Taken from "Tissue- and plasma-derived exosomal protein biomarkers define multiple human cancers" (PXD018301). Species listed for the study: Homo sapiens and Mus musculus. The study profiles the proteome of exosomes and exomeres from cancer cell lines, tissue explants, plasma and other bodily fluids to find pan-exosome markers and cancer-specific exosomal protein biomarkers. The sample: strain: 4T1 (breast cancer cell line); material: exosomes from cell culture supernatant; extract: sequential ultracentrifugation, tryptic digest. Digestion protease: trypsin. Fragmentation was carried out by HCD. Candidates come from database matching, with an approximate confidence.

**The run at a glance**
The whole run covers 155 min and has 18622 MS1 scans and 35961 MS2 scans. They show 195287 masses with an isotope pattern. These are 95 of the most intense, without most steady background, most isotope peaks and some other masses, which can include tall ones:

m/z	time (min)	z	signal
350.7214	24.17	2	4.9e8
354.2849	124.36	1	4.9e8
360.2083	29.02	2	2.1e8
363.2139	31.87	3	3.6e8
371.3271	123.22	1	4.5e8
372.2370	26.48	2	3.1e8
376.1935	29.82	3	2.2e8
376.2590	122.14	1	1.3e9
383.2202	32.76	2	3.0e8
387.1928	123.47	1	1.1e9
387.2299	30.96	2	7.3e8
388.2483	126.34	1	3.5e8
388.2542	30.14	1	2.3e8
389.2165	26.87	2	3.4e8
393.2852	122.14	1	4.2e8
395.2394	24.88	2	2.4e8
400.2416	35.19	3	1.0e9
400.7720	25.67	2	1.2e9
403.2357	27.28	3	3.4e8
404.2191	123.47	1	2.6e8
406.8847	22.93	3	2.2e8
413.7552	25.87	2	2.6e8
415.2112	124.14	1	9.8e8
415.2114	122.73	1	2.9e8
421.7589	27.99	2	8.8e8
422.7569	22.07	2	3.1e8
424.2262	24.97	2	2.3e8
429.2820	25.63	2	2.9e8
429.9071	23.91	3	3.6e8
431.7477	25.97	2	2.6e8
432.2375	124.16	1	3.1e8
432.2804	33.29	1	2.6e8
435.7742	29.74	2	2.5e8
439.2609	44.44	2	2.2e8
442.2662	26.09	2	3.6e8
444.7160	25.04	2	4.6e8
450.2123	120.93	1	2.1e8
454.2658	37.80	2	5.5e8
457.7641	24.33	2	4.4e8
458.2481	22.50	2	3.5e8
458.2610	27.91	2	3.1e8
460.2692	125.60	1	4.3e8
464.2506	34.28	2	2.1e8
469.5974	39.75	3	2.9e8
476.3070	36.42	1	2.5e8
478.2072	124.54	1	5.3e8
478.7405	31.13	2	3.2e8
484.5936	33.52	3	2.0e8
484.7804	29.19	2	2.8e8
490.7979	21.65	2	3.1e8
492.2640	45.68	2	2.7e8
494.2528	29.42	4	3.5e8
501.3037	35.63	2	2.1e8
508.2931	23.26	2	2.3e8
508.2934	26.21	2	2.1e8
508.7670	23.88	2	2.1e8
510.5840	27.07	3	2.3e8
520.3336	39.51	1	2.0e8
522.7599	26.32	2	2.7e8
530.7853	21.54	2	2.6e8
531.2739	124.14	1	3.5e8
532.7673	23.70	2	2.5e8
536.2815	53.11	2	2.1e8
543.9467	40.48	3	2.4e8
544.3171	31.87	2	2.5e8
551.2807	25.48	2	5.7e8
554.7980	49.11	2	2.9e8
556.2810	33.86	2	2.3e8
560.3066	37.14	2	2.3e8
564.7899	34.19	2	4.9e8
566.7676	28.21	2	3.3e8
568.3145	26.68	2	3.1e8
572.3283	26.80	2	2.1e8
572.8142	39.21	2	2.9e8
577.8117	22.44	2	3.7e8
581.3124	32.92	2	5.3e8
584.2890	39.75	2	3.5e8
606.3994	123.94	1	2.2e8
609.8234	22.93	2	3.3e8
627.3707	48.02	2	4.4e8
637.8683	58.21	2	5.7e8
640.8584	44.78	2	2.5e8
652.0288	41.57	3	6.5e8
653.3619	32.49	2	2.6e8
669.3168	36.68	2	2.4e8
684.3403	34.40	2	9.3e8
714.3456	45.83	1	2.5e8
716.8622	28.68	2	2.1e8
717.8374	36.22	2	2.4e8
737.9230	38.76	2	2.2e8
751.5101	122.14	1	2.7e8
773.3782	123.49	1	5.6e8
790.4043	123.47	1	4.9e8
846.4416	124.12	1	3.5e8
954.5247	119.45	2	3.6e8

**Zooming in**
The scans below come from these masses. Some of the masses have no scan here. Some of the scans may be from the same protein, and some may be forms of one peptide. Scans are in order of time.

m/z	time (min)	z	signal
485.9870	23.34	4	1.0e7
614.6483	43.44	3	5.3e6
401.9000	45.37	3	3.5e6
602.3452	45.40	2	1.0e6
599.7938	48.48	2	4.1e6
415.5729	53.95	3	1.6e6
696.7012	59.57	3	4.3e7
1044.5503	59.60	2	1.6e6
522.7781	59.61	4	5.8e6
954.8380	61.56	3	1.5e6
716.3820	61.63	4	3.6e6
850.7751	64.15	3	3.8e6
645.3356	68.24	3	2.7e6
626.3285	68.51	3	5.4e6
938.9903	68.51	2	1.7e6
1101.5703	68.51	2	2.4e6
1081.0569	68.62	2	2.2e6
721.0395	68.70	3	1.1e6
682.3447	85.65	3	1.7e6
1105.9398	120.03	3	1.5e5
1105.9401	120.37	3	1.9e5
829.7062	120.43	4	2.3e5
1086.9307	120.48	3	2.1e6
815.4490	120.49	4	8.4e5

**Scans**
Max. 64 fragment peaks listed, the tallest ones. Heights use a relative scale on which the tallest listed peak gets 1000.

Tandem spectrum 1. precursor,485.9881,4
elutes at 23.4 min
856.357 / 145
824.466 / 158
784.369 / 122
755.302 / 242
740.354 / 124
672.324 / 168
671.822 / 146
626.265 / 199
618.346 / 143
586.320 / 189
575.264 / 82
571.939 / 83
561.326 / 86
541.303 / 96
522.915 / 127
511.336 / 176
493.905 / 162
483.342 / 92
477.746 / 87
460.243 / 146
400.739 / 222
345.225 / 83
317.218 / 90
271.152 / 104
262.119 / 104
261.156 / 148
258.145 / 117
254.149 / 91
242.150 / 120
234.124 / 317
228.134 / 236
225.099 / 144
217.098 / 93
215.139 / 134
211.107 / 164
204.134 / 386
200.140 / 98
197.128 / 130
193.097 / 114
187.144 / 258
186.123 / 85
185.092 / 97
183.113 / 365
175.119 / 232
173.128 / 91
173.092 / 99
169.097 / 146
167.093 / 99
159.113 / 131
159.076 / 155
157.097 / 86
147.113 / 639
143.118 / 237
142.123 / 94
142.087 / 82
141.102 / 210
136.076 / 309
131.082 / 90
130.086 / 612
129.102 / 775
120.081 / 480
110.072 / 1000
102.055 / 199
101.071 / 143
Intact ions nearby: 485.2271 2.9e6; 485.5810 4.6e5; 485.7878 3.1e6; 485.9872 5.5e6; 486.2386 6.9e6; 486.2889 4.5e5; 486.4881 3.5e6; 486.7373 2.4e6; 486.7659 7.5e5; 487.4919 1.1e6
Putative peptide: no reliable match

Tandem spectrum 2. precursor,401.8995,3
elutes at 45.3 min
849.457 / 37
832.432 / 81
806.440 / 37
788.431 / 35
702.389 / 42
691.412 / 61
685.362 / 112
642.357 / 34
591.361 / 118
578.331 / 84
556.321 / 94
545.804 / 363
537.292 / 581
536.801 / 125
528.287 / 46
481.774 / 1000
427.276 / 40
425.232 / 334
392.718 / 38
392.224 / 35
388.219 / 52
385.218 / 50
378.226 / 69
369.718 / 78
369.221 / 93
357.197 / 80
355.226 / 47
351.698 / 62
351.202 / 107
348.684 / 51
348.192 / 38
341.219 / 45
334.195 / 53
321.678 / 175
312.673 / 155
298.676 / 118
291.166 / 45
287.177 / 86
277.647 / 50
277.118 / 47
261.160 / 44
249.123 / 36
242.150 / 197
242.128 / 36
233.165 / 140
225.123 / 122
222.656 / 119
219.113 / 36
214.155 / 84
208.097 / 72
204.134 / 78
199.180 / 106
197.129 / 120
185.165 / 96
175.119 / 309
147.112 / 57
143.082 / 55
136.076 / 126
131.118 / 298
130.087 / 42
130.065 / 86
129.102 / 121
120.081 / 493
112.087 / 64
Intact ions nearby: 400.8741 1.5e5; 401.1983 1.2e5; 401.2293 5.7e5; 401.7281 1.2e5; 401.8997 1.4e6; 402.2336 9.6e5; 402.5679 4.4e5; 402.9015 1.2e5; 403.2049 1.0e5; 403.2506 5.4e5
Putative peptide: LQLFEELRR
Confidence: confident, 99%
Source protein: Pyruvate kinase PKM (Pkm, P52480)
Fragment annotation: 481.774 is y7^2, 537.292 is y8-NH3^2, 120.081 is immonium F, 545.804 is y8^2, 425.232 is y6^2, 175.119 is y1, 242.150 is b2, 233.165 is int(LF-CO), 536.801 is y8-H2O^2, 225.123 is b2-NH3, 222.656 is y3^2, 685.362 is y5-NH3, 556.321 is y4-NH3, 287.177 is y4^2, 214.155 is a2, 832.432 is y6-NH3, 112.087 is immonium R-NH3, 351.698 is y5^2, 277.118 is int(FE), 261.160 is int(LF), 702.389 is y5, 427.276 is y3-NH3, 849.457 is y6, 249.123 is int(FE-CO)

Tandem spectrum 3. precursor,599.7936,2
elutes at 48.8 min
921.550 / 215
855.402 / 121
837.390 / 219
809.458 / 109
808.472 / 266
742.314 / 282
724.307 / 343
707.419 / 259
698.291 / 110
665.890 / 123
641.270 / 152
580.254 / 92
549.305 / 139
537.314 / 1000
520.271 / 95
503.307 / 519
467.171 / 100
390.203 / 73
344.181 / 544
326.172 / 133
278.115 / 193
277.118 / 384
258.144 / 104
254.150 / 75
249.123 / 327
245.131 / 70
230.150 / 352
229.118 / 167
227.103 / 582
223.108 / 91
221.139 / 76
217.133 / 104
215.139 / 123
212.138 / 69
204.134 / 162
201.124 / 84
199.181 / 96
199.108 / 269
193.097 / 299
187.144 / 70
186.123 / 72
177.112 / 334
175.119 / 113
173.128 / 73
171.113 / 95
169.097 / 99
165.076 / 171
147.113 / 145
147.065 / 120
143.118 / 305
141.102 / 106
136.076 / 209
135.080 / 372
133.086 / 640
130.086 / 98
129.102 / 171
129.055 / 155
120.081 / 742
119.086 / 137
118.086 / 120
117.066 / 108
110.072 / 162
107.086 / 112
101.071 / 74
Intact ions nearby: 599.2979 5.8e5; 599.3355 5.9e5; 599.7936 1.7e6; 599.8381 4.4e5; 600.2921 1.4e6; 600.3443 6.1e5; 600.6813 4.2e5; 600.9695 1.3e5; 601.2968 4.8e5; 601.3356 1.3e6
Putative peptide: [Carbamidomethyl]-SLMDHTIPEV
Confidence: tentative, 55%
Not ruled out: SLMDH[Carbamidomethyl]TIPEV (doubtful, 10%); SLM[Carbamidomethyl]DHTIPEV (doubtful, 5%)
The peaks do not settle the modification site.
Source protein: Syntenin-1 (Sdcbp, O08992), if the peptide is right
Fragment annotation (best match): 344.181 is y3, 230.150 is a2, 724.307 is b6-H2O, 742.314 is b6, 837.390 is b7-H2O, 229.118 is y2-H2O, 110.072 is immonium H, 641.270 is b5, 326.172 is y3-H2O, 855.402 is b7, 118.086 is y1, 117.066 is a1, 258.144 is b2

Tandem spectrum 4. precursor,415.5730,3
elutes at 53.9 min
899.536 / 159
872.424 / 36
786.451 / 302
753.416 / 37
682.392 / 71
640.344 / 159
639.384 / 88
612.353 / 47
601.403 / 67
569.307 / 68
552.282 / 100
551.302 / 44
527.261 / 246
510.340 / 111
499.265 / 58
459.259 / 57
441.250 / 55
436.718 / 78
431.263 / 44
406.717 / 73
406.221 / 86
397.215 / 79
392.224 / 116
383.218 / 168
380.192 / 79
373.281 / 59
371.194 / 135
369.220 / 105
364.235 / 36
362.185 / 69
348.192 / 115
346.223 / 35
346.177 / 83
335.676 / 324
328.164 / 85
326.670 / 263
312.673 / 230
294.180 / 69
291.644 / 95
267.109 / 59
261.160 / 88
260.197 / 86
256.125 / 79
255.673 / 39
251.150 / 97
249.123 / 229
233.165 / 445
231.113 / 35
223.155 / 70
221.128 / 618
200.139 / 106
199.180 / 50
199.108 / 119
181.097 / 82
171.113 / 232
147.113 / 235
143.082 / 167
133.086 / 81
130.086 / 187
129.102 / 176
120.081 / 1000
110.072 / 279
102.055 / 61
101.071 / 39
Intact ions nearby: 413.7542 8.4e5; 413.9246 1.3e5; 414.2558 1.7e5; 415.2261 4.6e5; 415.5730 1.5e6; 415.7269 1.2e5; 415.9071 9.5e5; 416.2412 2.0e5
Putative peptide: PTFIFEHIIK
Confidence: confident, 99%
Source protein: Syntenin-1 (Sdcbp, O08992)
Fragment annotation: 120.081 is immonium F, 786.451 is y6, 110.072 is immonium H, 527.261 is int(IFEH), 147.113 is y1, 171.113 is a2, 130.086 is y1-NH3, 129.102 is y1-H2O, 899.536 is y7, 199.108 is b2, 510.340 is y4, 639.384 is y5, 260.197 is y2, 328.164 is b3-H2O, 346.177 is b3, 181.097 is b2-H2O, 380.192 is int(EHI), 436.718 is b7^2, 362.185 is int(EHI-H2O), 102.055 is immonium E, 373.281 is y3, 459.259 is b4, 441.250 is b4-H2O, 431.263 is a4, 255.673 is y4^2, 364.235 is int(HII), 872.424 is b7

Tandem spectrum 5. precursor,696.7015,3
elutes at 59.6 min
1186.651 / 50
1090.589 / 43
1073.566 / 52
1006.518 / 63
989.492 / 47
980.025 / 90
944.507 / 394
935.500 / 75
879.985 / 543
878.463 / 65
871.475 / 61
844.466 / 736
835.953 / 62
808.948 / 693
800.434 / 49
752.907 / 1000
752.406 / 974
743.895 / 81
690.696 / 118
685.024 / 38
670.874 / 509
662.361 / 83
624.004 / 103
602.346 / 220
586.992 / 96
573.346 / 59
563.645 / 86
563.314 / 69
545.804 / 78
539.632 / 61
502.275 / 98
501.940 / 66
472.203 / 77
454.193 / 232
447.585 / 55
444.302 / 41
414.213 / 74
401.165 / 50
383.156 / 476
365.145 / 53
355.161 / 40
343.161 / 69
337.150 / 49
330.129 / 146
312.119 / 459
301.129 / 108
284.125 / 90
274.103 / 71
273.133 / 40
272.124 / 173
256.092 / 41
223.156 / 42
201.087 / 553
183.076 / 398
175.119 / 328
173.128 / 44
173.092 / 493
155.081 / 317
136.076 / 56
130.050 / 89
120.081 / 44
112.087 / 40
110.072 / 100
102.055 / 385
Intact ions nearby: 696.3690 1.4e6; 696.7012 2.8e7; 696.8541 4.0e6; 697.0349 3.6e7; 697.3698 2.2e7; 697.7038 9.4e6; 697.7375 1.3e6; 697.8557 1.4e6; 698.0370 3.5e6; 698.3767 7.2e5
Putative peptide: EAEAAIYHLQLFEELRR
Confidence: confident, 99%
Source protein: Pyruvate kinase PKM (Pkm, P52480)
Fragment annotation: 752.907 is y11^2 M+1, 752.406 is y11^2, 844.466 is y13^2, 808.948 is y12^2, 201.087 is b2, 879.985 is y14^2, 670.874 is y10^2, 173.092 is a2, 383.156 is b4-H2O, 312.119 is b3-H2O, 183.076 is b2-H2O, 944.507 is y15^2, 102.055 is a1, 175.119 is y1, 454.193 is b5-H2O, 602.346 is y9^2, 272.124 is int(AEA), 330.129 is b3, 690.696 is parent-H2O^3, 301.129 is int(YH), 110.072 is immonium H, 586.992 is y14^3, 980.025 is y16^2, 662.361 is y10-NH3^2, 743.895 is y11-NH3^2, 545.804 is y8^2, 472.203 is b5, 935.500 is y15-H2O^2, 414.213 is int(IYH), 343.161 is int(AEAA), 835.953 is y13-NH3^2, 871.475 is y14-NH3^2, 573.346 is y4, 136.076 is immonium Y, 1073.566 is y8-NH3, 1186.651 is y9-NH3, 401.165 is b4, 800.434 is y12-NH3^2, 120.081 is immonium F, 1090.589 is y8, 444.302 is y3, 112.087 is immonium R-NH3, 273.133 is int(YH-CO)

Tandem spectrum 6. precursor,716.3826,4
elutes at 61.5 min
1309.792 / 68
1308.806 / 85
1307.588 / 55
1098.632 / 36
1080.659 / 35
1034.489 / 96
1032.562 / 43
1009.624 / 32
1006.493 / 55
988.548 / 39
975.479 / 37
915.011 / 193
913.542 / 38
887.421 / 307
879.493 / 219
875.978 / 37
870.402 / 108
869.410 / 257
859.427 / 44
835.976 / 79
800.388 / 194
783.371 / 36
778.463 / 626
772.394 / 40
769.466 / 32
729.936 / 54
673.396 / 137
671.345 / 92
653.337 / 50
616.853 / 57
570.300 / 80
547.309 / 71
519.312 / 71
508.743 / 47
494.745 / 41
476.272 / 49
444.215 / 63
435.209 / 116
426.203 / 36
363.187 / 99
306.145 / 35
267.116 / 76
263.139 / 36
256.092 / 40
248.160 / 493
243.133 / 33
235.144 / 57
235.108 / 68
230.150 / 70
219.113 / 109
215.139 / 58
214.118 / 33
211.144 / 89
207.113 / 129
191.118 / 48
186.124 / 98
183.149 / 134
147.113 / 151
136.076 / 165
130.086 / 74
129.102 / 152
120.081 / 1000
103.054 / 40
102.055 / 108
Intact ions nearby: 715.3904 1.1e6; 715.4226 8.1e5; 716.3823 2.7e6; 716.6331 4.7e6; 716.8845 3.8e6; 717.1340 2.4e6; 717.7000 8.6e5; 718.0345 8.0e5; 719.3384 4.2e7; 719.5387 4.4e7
Putative peptide: NVREATESFASDPILYRPVAVALDTK
Confidence: confident, 99%
Source protein: Pyruvate kinase PKM (Pkm, P52480)
Fragment annotation: 120.081 is immonium F, 778.463 is y14^2, 248.160 is y2, 887.421 is b8, 869.410 is b8-H2O, 879.493 is y16^2, 800.388 is b7, 915.011 is y17^2, 136.076 is immonium Y, 129.102 is y1-H2O, 147.113 is y1, 673.396 is y12^2, 183.149 is int(PI-CO), 207.113 is int(SF-CO), 435.209 is b8-H2O^2, 219.113 is int(FA), 102.055 is immonium E, 870.402 is b8-NH3, 363.187 is y3, 186.124 is a2, 1034.489 is b9, 671.345 is b6, 211.144 is int(PI), 570.300 is b5, 835.976 is y15^2, 130.086 is y1-NH3, 547.309 is y5, 519.312 is y14^3, 230.150 is y2-H2O, 235.108 is int(SF), 444.215 is b8^2, 616.853 is y11^2, 1006.493 is a9, 1307.588 is b12, 729.936 is y13^2, 653.337 is b6-H2O, 476.272 is y4, 191.118 is int(FA-CO), 508.743 is b9-H2O^2, 859.427 is a8, 772.394 is a7, 988.548 is y18^2, 913.542 is y9, 306.145 is int(SFA), 214.118 is b2

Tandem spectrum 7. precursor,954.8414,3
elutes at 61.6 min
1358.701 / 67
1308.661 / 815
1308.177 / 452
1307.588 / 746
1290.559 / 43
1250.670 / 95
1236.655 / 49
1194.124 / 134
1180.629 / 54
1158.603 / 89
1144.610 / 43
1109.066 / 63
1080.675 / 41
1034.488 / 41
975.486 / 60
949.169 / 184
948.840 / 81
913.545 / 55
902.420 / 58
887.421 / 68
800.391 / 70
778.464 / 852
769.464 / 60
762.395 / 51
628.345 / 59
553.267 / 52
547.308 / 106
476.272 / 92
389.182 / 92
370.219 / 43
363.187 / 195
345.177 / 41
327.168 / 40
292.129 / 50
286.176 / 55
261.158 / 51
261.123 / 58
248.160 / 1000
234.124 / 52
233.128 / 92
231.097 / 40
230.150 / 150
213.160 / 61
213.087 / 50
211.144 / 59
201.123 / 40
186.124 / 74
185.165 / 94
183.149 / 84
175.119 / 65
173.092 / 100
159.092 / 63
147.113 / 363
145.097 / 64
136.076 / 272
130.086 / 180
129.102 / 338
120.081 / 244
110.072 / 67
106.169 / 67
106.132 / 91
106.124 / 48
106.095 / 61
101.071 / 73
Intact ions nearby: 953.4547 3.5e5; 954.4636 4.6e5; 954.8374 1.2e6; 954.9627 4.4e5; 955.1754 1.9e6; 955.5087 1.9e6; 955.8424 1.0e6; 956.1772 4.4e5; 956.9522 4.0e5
The same neutral mass as scan 6, in a different charge state and at about the same time. Shared peaks include that scan's b9, b12, y1, y2, y3, y4, y5 and y14^2.
Putative peptide: NVREATESFASDPILYRPVAVALDTK
Confidence: confident, 99%
Source protein: Pyruvate kinase PKM (Pkm, P52480)
Fragment annotation: 248.160 is y2, 778.464 is y14^2, 1307.588 is b12, 1308.177 is b24^2, 147.113 is y1, 129.102 is y1-H2O, 136.076 is immonium Y, 120.081 is immonium F, 363.187 is y3, 949.169 is parent-NH3^3, 130.086 is y1-NH3, 230.150 is y2-H2O, 1194.124 is b22^2, 547.308 is y5, 173.092 is y3-H2O^2, 1250.670 is b23^2, 476.272 is y4, 1158.603 is b21^2, 183.149 is int(PI-CO), 948.840 is parent-H2O^3, 186.124 is a2, 800.391 is b7, 887.421 is b8, 1358.701 is b25^2, 1109.066 is b20^2, 975.486 is b17^2, 769.464 is y14-H2O^2, 211.144 is int(PI), 553.267 is b10^2, 213.087 is int(DP), 370.219 is b3, 1290.559 is b12-NH3, 345.177 is y3-H2O, 1034.488 is b9, 327.168 is b6-H2O^2, 231.097 is int(TE)

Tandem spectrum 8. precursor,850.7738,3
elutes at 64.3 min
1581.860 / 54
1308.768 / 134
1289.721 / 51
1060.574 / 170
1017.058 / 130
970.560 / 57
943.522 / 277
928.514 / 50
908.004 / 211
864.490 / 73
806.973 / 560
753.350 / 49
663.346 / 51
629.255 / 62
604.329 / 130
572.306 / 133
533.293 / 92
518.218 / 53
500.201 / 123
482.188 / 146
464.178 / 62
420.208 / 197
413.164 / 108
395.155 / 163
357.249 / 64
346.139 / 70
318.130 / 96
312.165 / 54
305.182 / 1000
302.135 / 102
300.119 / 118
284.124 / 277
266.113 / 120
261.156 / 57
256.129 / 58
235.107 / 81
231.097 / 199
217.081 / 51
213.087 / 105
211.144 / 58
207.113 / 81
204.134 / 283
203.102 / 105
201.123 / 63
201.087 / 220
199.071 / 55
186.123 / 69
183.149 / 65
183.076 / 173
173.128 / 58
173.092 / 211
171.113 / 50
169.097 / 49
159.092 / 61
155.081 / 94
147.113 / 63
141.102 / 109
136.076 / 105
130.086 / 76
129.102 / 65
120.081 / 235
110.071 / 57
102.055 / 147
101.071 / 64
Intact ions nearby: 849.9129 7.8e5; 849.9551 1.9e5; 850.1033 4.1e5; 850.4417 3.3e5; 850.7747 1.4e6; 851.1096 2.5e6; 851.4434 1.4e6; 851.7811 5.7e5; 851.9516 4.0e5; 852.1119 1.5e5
Putative peptide: EATESFASDPILYRPVAVALDTK[Carbamidomethyl]
Confidence: tentative, 50%
Not ruled out: EATESFASDPILYRPVAVALD[Carbamidomethyl]TK (doubtful, 5%)
The peaks do not settle the modification site.
Source protein: Pyruvate kinase PKM (Pkm, P52480), if the peptide is right
Fragment annotation (best match): 305.182 is y2, 806.973 is y14^2, 204.134 is y1, 943.522 is y17^2, 284.124 is b3-H2O, 120.081 is immonium F, 201.087 is b2, 908.004 is y16^2, 173.092 is a2, 231.097 is int(TE), 420.208 is y3, 183.076 is b2-H2O, 1060.574 is y19^2, 102.055 is a1, 604.329 is y5, 1017.058 is y18^2, 500.201 is b5-H2O, 300.119 is int(SDP), 413.164 is b4-H2O, 136.076 is immonium Y, 203.102 is int(TE-CO), 213.087 is int(DP), 302.135 is b3, 318.130 is int(TES), 533.293 is y4, 235.107 is int(SF), 207.113 is int(SF-CO), 864.490 is y15^2, 186.123 is y1-H2O, 183.149 is int(PI-CO), 211.144 is int(PI), 970.560 is y9, 199.071 is int(ES-H2O), 1289.721 is y11, 217.081 is int(ES), 171.113 is int(VA)

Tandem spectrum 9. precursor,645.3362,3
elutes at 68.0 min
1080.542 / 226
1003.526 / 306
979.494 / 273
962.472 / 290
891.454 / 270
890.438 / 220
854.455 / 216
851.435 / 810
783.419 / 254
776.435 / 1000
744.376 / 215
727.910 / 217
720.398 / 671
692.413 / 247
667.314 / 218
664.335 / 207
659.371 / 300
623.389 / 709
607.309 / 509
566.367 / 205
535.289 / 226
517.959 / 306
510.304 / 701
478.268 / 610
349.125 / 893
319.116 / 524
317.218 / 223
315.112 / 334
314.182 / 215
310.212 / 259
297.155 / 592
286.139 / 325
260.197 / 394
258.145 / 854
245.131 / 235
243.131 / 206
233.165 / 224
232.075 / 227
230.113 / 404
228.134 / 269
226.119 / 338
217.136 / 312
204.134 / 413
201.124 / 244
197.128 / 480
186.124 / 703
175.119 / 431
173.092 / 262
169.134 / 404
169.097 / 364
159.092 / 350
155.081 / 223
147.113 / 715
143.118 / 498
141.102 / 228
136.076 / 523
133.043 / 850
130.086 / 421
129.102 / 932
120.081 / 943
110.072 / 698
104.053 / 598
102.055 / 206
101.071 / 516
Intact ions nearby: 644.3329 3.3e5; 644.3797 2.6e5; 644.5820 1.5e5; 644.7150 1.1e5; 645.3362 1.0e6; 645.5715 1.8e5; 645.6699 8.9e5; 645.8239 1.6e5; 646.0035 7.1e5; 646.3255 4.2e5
Putative peptide: [Carbamidomethyl]-AGKPVIC[Carbamidomethyl]ATQMLESMIK
Confidence: tentative, 60%
Not ruled out: AGK[Carbamidomethyl]PVIC[Carbamidomethyl]ATQMLESMIK (doubtful, 15%)
The peaks do not settle the modification site.
Source protein: Pyruvate kinase PKM (Pkm, P52480), if the peptide is right
Fragment annotation (best match): 129.102 is y1-H2O, 133.043 is immonium C(cam), 851.435 is y7, 147.113 is y1, 623.389 is b6, 510.304 is b5, 720.398 is y6, 478.268 is y4, 104.053 is immonium M, 297.155 is b3-NH3, 101.071 is a1, 607.309 is y5, 130.086 is y1-NH3, 260.197 is y2, 962.472 is y8-NH3, 979.494 is y8, 310.212 is int(PVI), 783.419 is b7, 1080.542 is y9, 854.455 is b8, 314.182 is b3, 102.055 is immonium E

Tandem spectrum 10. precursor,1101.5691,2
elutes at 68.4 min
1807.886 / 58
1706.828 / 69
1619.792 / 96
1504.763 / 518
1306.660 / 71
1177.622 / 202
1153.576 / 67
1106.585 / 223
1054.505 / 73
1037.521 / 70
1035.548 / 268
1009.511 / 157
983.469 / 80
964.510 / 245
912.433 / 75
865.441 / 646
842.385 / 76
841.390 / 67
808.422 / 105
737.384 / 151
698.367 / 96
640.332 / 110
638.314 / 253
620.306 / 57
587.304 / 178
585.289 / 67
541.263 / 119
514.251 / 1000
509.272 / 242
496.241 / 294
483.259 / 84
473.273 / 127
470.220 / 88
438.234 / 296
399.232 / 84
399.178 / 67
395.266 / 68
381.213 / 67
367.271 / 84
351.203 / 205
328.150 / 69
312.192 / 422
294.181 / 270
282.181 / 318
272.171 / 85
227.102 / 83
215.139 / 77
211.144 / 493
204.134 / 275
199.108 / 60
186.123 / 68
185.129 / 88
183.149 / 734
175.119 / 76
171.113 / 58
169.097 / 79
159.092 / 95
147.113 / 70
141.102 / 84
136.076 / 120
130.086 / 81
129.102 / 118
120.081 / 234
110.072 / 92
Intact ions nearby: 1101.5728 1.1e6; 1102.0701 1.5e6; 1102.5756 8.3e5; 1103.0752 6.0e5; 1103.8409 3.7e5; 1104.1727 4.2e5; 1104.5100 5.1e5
Putative peptide: LAPITSDPTEAAAVGAVEASFK[Carbamidomethyl]
Confidence: tentative, 55%
Source protein: Pyruvate kinase PKM (Pkm, P52480), if the peptide is right
Fragment annotation: 514.251 is int(PITSD), 183.149 is int(PI-CO), 865.441 is y8, 1504.763 is y15, 211.144 is int(PI), 312.192 is int(PIT), 282.181 is b3, 438.234 is y3, 204.134 is y1, 294.181 is int(PIT-H2O), 1035.548 is y10, 638.314 is y5, 964.510 is y9, 509.272 is y4, 120.081 is immonium F, 1106.585 is y11, 351.203 is y2, 1177.622 is y12, 1009.511 is y20^2, 737.384 is y6, 541.263 is int(PTEAAA), 808.422 is y7, 698.367 is b7, 1619.792 is y16, 185.129 is b2, 141.102 is int(AP-CO), 367.271 is a4, 169.097 is int(AP), 215.139 is int(IT), 1306.660 is y13, 328.150 is int(PTE), 1706.828 is y17, 395.266 is b4, 186.123 is y1-H2O, 199.108 is int(PT), 171.113 is int(AV), 1807.886 is y18, 620.306 is y5-H2O

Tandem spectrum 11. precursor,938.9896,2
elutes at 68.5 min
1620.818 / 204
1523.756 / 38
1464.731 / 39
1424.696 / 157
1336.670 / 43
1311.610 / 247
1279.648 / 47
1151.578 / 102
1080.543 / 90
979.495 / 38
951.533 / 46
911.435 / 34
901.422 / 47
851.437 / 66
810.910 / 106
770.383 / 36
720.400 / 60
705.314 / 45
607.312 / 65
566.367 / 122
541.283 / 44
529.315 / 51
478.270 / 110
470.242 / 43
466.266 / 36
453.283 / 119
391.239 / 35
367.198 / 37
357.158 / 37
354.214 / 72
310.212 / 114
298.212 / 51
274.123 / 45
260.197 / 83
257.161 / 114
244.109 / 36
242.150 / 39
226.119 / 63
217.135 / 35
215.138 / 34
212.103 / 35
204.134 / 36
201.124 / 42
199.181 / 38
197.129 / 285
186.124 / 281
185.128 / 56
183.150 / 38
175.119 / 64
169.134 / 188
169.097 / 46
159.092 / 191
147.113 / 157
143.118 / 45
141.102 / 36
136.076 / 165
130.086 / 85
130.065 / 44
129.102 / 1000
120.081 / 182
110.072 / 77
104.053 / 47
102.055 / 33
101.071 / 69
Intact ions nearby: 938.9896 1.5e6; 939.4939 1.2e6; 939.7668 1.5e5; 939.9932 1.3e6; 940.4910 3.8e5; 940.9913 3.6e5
Putative peptide: AGKPVIC[Carbamidomethyl]ATQMLESMIK
Confidence: confident, 99%
Source protein: Pyruvate kinase PKM (Pkm, P52480)
Fragment annotation: 129.102 is y1-H2O, 1311.610 is y11, 1620.818 is y14, 1424.696 is y12, 147.113 is y1, 566.367 is b6, 453.283 is b5, 310.212 is int(PVI), 257.161 is b3, 478.270 is y4, 810.910 is y14^2, 1151.578 is y10, 1080.543 is y9, 130.086 is y1-NH3, 260.197 is y2, 354.214 is b4, 101.071 is a2, 851.437 is y7, 607.312 is y5, 720.400 is y6, 104.053 is immonium M, 541.283 is int(PVIC[Carbamidomethyl]A), 470.242 is int(PVIC[Carbamidomethyl]), 1523.756 is y13, 979.495 is y8, 391.239 is y3, 102.055 is immonium E

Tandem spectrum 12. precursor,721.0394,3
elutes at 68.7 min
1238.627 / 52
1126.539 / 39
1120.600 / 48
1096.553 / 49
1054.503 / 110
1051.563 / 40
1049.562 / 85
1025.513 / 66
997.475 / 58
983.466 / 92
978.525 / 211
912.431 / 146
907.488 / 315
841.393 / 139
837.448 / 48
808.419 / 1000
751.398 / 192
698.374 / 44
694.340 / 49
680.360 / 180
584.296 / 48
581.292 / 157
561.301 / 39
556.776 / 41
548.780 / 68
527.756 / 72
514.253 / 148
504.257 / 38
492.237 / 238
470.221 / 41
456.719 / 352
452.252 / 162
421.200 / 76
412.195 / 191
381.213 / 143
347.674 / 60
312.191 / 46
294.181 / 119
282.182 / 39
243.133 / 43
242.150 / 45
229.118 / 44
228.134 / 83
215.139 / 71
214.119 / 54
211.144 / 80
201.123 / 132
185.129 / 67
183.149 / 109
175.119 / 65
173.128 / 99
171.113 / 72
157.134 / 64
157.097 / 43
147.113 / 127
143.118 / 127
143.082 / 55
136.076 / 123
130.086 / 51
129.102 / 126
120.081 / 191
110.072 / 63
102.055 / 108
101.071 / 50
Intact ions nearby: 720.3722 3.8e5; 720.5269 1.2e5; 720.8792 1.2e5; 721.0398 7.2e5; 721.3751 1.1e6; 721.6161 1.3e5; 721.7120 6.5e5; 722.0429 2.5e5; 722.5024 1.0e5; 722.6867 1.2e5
Putative peptide: LAPITSDP[Oxidation]TEAAAVGAVEASFK
Confidence: leaning, 70%
Source protein: Pyruvate kinase PKM (Pkm, P52480), if the peptide is right
Fragment annotation: 808.419 is y8, 907.488 is y9, 978.525 is y10, 751.398 is y7, 120.081 is immonium F, 680.360 is y6, 452.252 is y4, 581.292 is y5, 514.253 is int(PITSD), 381.213 is y3, 201.123 is int(VE-CO), 147.113 is y1, 143.118 is int(AV-CO), 129.102 is y1-H2O, 294.181 is y2, 183.149 is int(PI-CO), 102.055 is immonium E, 1049.562 is y11, 228.134 is int(AVG), 211.144 is int(PI), 171.113 is int(AV), 215.139 is int(IT), 185.129 is b2, 157.134 is a2, 143.082 is int(AA), 214.119 is int(AAA), 130.086 is y1-NH3, 1120.600 is y12, 312.191 is int(PIT), 242.150 is int(AAV), 229.118 is int(VE), 698.374 is b7, 157.097 is int(VG), 282.182 is b3

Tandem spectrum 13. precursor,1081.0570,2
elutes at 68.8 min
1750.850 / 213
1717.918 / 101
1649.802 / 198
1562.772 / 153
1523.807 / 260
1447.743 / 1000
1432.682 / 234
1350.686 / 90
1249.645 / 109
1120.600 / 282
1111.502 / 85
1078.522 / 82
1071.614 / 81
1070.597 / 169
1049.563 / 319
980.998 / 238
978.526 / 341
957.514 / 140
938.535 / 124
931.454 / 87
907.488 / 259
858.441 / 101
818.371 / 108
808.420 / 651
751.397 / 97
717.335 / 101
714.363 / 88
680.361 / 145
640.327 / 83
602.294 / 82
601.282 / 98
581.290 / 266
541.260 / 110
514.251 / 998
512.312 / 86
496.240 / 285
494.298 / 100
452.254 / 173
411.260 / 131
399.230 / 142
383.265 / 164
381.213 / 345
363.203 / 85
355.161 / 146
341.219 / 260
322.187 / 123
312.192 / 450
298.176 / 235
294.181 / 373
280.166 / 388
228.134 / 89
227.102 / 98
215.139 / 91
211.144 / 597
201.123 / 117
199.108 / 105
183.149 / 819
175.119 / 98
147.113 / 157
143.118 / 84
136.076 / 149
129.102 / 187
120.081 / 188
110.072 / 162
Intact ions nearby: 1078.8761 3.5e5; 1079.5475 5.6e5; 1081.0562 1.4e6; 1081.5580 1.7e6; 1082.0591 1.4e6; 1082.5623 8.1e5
Putative peptide: not identified

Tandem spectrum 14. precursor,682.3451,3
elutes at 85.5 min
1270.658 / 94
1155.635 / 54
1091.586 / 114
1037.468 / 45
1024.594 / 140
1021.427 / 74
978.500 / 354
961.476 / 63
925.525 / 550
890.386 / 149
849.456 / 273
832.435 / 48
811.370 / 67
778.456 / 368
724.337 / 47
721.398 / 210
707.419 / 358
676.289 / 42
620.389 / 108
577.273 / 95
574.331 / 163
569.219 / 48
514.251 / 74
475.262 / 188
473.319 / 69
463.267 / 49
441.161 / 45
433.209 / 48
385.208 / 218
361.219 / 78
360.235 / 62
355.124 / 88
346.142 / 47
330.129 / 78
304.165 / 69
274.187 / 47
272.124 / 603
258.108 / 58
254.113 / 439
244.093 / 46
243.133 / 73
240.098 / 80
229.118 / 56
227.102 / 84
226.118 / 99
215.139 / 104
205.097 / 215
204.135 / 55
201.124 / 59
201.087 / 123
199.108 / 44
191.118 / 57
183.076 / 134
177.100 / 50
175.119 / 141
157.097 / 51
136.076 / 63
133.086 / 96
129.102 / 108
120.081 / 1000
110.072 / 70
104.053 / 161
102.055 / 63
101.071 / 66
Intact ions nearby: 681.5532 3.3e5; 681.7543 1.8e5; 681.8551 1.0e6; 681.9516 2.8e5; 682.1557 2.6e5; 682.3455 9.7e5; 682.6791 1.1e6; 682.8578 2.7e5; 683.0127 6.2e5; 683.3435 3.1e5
Putative peptide: no confident match

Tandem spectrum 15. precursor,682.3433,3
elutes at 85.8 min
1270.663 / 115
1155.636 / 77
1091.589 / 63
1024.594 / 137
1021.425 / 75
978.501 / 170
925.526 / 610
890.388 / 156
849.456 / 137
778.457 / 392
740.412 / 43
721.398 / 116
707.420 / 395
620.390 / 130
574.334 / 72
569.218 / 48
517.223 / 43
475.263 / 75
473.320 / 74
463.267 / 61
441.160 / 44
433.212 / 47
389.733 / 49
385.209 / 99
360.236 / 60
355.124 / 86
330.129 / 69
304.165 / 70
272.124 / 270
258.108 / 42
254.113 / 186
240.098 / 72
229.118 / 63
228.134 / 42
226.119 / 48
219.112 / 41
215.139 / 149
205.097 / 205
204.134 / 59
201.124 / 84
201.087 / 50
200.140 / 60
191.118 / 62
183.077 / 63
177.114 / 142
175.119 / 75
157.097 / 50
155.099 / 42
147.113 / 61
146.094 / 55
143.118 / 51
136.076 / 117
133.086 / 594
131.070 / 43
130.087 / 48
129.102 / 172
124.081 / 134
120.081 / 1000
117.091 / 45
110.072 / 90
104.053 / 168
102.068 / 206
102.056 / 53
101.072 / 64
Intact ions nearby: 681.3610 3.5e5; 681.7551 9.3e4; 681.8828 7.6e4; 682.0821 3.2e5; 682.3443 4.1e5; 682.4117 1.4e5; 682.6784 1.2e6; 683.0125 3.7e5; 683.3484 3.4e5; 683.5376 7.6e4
Putative peptide: none found

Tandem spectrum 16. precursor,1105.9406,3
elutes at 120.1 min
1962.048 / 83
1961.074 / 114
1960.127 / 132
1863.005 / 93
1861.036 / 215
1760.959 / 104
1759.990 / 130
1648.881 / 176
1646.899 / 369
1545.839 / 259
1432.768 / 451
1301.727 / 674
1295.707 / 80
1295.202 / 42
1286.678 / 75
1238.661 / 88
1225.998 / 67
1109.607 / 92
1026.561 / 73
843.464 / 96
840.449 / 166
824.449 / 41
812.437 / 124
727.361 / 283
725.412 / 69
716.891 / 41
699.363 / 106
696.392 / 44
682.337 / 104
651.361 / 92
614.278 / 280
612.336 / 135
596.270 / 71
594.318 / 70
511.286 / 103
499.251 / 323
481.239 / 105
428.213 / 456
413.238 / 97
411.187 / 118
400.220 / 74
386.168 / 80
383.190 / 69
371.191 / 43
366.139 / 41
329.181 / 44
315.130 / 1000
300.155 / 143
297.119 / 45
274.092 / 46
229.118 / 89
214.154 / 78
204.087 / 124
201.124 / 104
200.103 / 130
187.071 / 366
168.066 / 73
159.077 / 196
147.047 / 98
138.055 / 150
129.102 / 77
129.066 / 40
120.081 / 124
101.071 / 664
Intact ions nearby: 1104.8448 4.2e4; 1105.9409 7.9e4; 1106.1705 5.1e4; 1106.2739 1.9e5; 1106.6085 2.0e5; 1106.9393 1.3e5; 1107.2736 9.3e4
Putative peptide: DAQIADILSTAGTVVTITIMPTFIFEH[Carbamidomethyl]IIK
Confidence: tentative, 50%
Not ruled out: DAQIADILSTAGTVVTITIMPTFIFE[Carbamidomethyl]HIIK (doubtful, 20%)
The peaks do not settle the modification site.
Source protein: Syntenin-1 (Sdcbp, O08992), if the peptide is right
Fragment annotation (best match): 315.130 is b3, 1301.727 is y10, 101.071 is immonium Q, 428.213 is b4, 1432.768 is y11, 1646.899 is y13, 187.071 is b2, 499.251 is b5, 727.361 is b7, 614.278 is b6, 1545.839 is y12, 1861.036 is y15, 159.077 is a2, 840.449 is b8, 300.155 is int(IAD), 1960.127 is y16, 1759.990 is y14, 200.103 is int(AQ), 120.081 is immonium F, 411.187 is b4-NH3, 699.363 is a7, 481.239 is b5-H2O, 201.124 is int(LS), 413.238 is y6-H2O^2, 843.464 is y6, 651.361 is y10^2, 229.118 is int(DI), 1238.661 is y22^2, 1295.707 is y23^2 M+1, 129.102 is y1-H2O, 400.220 is a4, 596.270 is b6-H2O, 594.318 is y9-NH3^2, 297.119 is b3-H2O, 329.181 is int(AGTV), 696.392 is y5, 1295.202 is y23^2, 716.891 is y11^2, 129.066 is int(AG)

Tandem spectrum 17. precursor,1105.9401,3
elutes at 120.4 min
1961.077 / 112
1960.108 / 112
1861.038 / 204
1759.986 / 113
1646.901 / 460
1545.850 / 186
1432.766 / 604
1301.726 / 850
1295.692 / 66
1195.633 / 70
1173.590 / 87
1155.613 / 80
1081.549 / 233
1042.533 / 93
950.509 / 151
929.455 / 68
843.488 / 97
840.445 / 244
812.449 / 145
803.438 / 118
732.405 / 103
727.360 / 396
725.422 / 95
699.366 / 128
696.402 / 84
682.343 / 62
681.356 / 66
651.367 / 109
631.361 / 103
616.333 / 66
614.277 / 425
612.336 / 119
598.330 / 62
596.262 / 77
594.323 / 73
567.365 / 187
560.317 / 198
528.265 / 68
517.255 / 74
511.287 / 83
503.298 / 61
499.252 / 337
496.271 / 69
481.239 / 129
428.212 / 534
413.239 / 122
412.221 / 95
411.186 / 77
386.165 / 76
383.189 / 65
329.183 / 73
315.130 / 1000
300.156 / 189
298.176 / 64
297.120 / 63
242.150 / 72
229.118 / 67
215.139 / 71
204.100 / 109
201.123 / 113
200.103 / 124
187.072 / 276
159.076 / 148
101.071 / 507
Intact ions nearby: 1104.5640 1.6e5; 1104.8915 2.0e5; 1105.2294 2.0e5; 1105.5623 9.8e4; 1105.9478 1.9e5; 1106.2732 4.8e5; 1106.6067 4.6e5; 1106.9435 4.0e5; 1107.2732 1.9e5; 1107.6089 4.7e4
Putative peptide: DAQIADILSTAGTVVTITIMPTFIFEH[Carbamidomethyl]IIK
Confidence: leaning, 65%
Source protein: Syntenin-1 (Sdcbp, O08992), if the peptide is right
Fragment annotation: 315.130 is b3, 1301.726 is y10, 1432.766 is y11, 428.212 is b4, 101.071 is immonium Q, 1646.901 is y13, 614.277 is b6, 727.360 is b7, 499.252 is b5, 187.072 is b2, 840.445 is b8, 1081.549 is b11-H2O, 1861.038 is y15, 300.156 is int(IAD), 567.365 is y4, 1545.850 is y12, 159.076 is a2, 812.449 is a8, 481.239 is b5-H2O, 699.366 is a7, 200.103 is int(AQ), 413.239 is y6-H2O^2, 1759.986 is y14, 201.123 is int(LS), 1960.108 is y16, 651.367 is y10^2, 696.402 is y5, 411.186 is b4-NH3, 596.262 is b6-H2O, 594.323 is y9-NH3^2, 329.183 is int(AGTV), 242.150 is int(QI), 215.139 is int(TI), 229.118 is int(DI), 297.120 is b3-H2O

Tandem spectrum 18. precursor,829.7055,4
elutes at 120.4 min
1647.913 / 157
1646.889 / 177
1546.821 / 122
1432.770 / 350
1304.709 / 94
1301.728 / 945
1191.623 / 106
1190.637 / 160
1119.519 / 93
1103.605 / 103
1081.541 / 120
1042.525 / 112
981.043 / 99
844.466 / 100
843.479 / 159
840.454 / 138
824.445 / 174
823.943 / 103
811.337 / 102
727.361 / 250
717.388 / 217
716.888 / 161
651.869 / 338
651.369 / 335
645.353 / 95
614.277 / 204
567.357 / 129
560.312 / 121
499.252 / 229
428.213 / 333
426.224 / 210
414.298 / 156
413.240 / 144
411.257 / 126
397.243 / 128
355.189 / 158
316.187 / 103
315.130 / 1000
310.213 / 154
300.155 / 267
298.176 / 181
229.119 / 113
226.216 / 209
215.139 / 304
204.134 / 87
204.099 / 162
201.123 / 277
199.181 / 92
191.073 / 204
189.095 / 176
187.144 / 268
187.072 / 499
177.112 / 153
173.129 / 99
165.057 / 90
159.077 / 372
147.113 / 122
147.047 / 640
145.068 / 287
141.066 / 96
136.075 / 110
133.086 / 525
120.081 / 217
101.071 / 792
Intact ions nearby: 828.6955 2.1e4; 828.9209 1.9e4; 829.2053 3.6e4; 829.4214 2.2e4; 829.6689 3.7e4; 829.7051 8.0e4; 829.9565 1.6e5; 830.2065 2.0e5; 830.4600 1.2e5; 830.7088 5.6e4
Putative peptide: DAQIADILSTAGTVVTITIMPTFIFEH[Carbamidomethyl]IIK
Confidence: leaning, 75%
Not ruled out: DAQIADILSTAGTVVTITIMPTFIFEHIIK[Carbamidomethyl] (doubtful, 10%)
The peaks do not settle the modification site.
Source protein: Syntenin-1 (Sdcbp, O08992)
Fragment annotation (best match): 315.130 is b3, 1301.728 is y10, 101.071 is immonium Q, 187.072 is b2, 159.077 is a2, 1432.770 is y11, 651.869 is y10^2 M+1, 651.369 is y10^2, 428.213 is b4, 215.139 is int(TI), 201.123 is int(LS), 187.144 is y3^2, 300.155 is int(IAD), 727.361 is b7, 499.252 is b5, 120.081 is immonium F, 717.388 is y11^2 M+1, 614.277 is b6, 298.176 is int(TIT-H2O), 1646.889 is y13, 824.445 is y13^2 M+1, 716.888 is y11^2, 843.479 is y6, 413.240 is y6-H2O^2, 840.454 is b8, 567.357 is y4, 147.113 is y1, 1081.541 is b11-H2O, 229.119 is int(DI), 823.943 is y13^2, 316.187 is int(TIT), 173.129 is int(LS-CO)

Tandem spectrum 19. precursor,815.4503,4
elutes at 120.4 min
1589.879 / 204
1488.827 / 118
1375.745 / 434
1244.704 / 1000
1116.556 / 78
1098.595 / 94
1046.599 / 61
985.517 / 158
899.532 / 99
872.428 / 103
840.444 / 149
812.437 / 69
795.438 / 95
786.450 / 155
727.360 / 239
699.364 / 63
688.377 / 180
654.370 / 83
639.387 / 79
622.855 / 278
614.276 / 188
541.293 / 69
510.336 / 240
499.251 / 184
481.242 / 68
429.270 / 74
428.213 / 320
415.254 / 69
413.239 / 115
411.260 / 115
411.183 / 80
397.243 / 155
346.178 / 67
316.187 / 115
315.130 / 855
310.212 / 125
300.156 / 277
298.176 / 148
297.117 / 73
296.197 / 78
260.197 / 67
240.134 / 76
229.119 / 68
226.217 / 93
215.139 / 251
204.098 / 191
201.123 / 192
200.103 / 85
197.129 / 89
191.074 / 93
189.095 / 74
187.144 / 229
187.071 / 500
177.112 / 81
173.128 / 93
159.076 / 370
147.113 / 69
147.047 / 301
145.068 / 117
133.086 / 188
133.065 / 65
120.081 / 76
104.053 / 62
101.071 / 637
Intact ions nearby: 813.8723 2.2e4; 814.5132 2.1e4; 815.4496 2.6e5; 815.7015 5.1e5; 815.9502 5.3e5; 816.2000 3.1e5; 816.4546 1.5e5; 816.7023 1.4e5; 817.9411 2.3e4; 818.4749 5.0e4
Against scan 4, this peptide measures about 2014.07 Da heavier. Recurring here: scan 4's y1, y2, y4, y5, y6 and y7.
Putative peptide: DAQIADILSTAGTVVTITIMPTFIFEHIIK
Confidence: confident, 99%
Source protein: Syntenin-1 (Sdcbp, O08992)
Fragment annotation: 1244.704 is y10, 315.130 is b3, 101.071 is immonium Q, 187.071 is b2, 1375.745 is y11, 159.076 is a2, 428.213 is b4, 622.855 is y10^2, 300.156 is int(IAD), 215.139 is int(TI), 510.336 is y4, 727.360 is b7, 187.144 is y3^2, 1589.879 is y13, 201.123 is int(LS), 614.276 is b6, 499.251 is b5, 688.377 is y11^2, 786.450 is y6, 840.444 is b8, 298.176 is int(TIT-H2O), 1488.827 is y12, 413.239 is int(IADI), 316.187 is int(TIT), 899.532 is y7, 795.438 is y13^2, 173.128 is int(LS-CO), 197.129 is int(TI-H2O), 200.103 is int(AQ), 411.183 is b4-NH3, 639.387 is y5, 120.081 is immonium F, 429.270 is int(TITI), 297.117 is b3-H2O, 415.254 is int(ILST), 147.113 is y1, 229.119 is int(DI), 481.242 is b5-H2O, 260.197 is y2, 346.178 is int(TIM), 699.364 is a7, 104.053 is immonium M, 1046.599 is y8

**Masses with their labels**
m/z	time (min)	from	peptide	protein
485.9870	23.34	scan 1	unknown	-
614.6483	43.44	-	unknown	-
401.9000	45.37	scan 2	LQLFEELRR	Pkm
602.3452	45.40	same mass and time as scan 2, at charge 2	LQLFEELRR	Pkm
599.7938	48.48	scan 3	[Carbamidomethyl]-SLMDHTIPEV (uncertain)	Sdcbp, if the peptide is right
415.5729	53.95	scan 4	PTFIFEHIIK	Sdcbp
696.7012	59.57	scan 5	EAEAAIYHLQLFEELRR	Pkm
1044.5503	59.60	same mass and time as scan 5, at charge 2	EAEAAIYHLQLFEELRR	Pkm
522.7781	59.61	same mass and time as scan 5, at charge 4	EAEAAIYHLQLFEELRR	Pkm
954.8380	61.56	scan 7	NVREATESFASDPILYRPVAVALDTK	Pkm
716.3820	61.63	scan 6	NVREATESFASDPILYRPVAVALDTK	Pkm
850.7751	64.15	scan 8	EATESFASDPILYRPVAVALDTK[Carbamidomethyl] (uncertain)	Pkm, if the peptide is right
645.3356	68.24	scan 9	[Carbamidomethyl]-AGKPVIC[Carbamidomethyl]ATQMLESMIK (uncertain)	Pkm, if the peptide is right
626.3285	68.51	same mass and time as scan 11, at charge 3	AGKPVIC[Carbamidomethyl]ATQMLESMIK	Pkm
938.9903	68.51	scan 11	AGKPVIC[Carbamidomethyl]ATQMLESMIK	Pkm
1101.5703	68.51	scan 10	LAPITSDPTEAAAVGAVEASFK[Carbamidomethyl] (uncertain)	Pkm, if the peptide is right
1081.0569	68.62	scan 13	unknown	-
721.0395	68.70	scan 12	LAPITSDP[Oxidation]TEAAAVGAVEASFK (uncertain)	Pkm, if the peptide is right
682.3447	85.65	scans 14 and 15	unknown	-
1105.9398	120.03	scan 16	DAQIADILSTAGTVVTITIMPTFIFEH[Carbamidomethyl]IIK (uncertain)	Sdcbp, if the peptide is right
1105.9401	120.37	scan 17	DAQIADILSTAGTVVTITIMPTFIFEH[Carbamidomethyl]IIK (uncertain)	Sdcbp, if the peptide is right
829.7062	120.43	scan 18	DAQIADILSTAGTVVTITIMPTFIFEH[Carbamidomethyl]IIK (site uncertain)	Sdcbp
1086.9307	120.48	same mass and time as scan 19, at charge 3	DAQIADILSTAGTVVTITIMPTFIFEHIIK	Sdcbp
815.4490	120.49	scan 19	DAQIADILSTAGTVVTITIMPTFIFEHIIK	Sdcbp

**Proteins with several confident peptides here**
- Scans 2, 5, 6, 7 and 11: 4 peptides of Pyruvate kinase PKM (Pkm, P52480). These scans cover residues 90-115, 320-336 and 384-400 of its 531 residues. Scans 8, 9, 10 and 12 may belong here too.
- Scans 4, 18 and 19: 2 peptides of Syntenin-1 (Sdcbp, O08992). These scans cover residues 252-281 of its 299 residues. Scans 3, 16 and 17 may belong here too.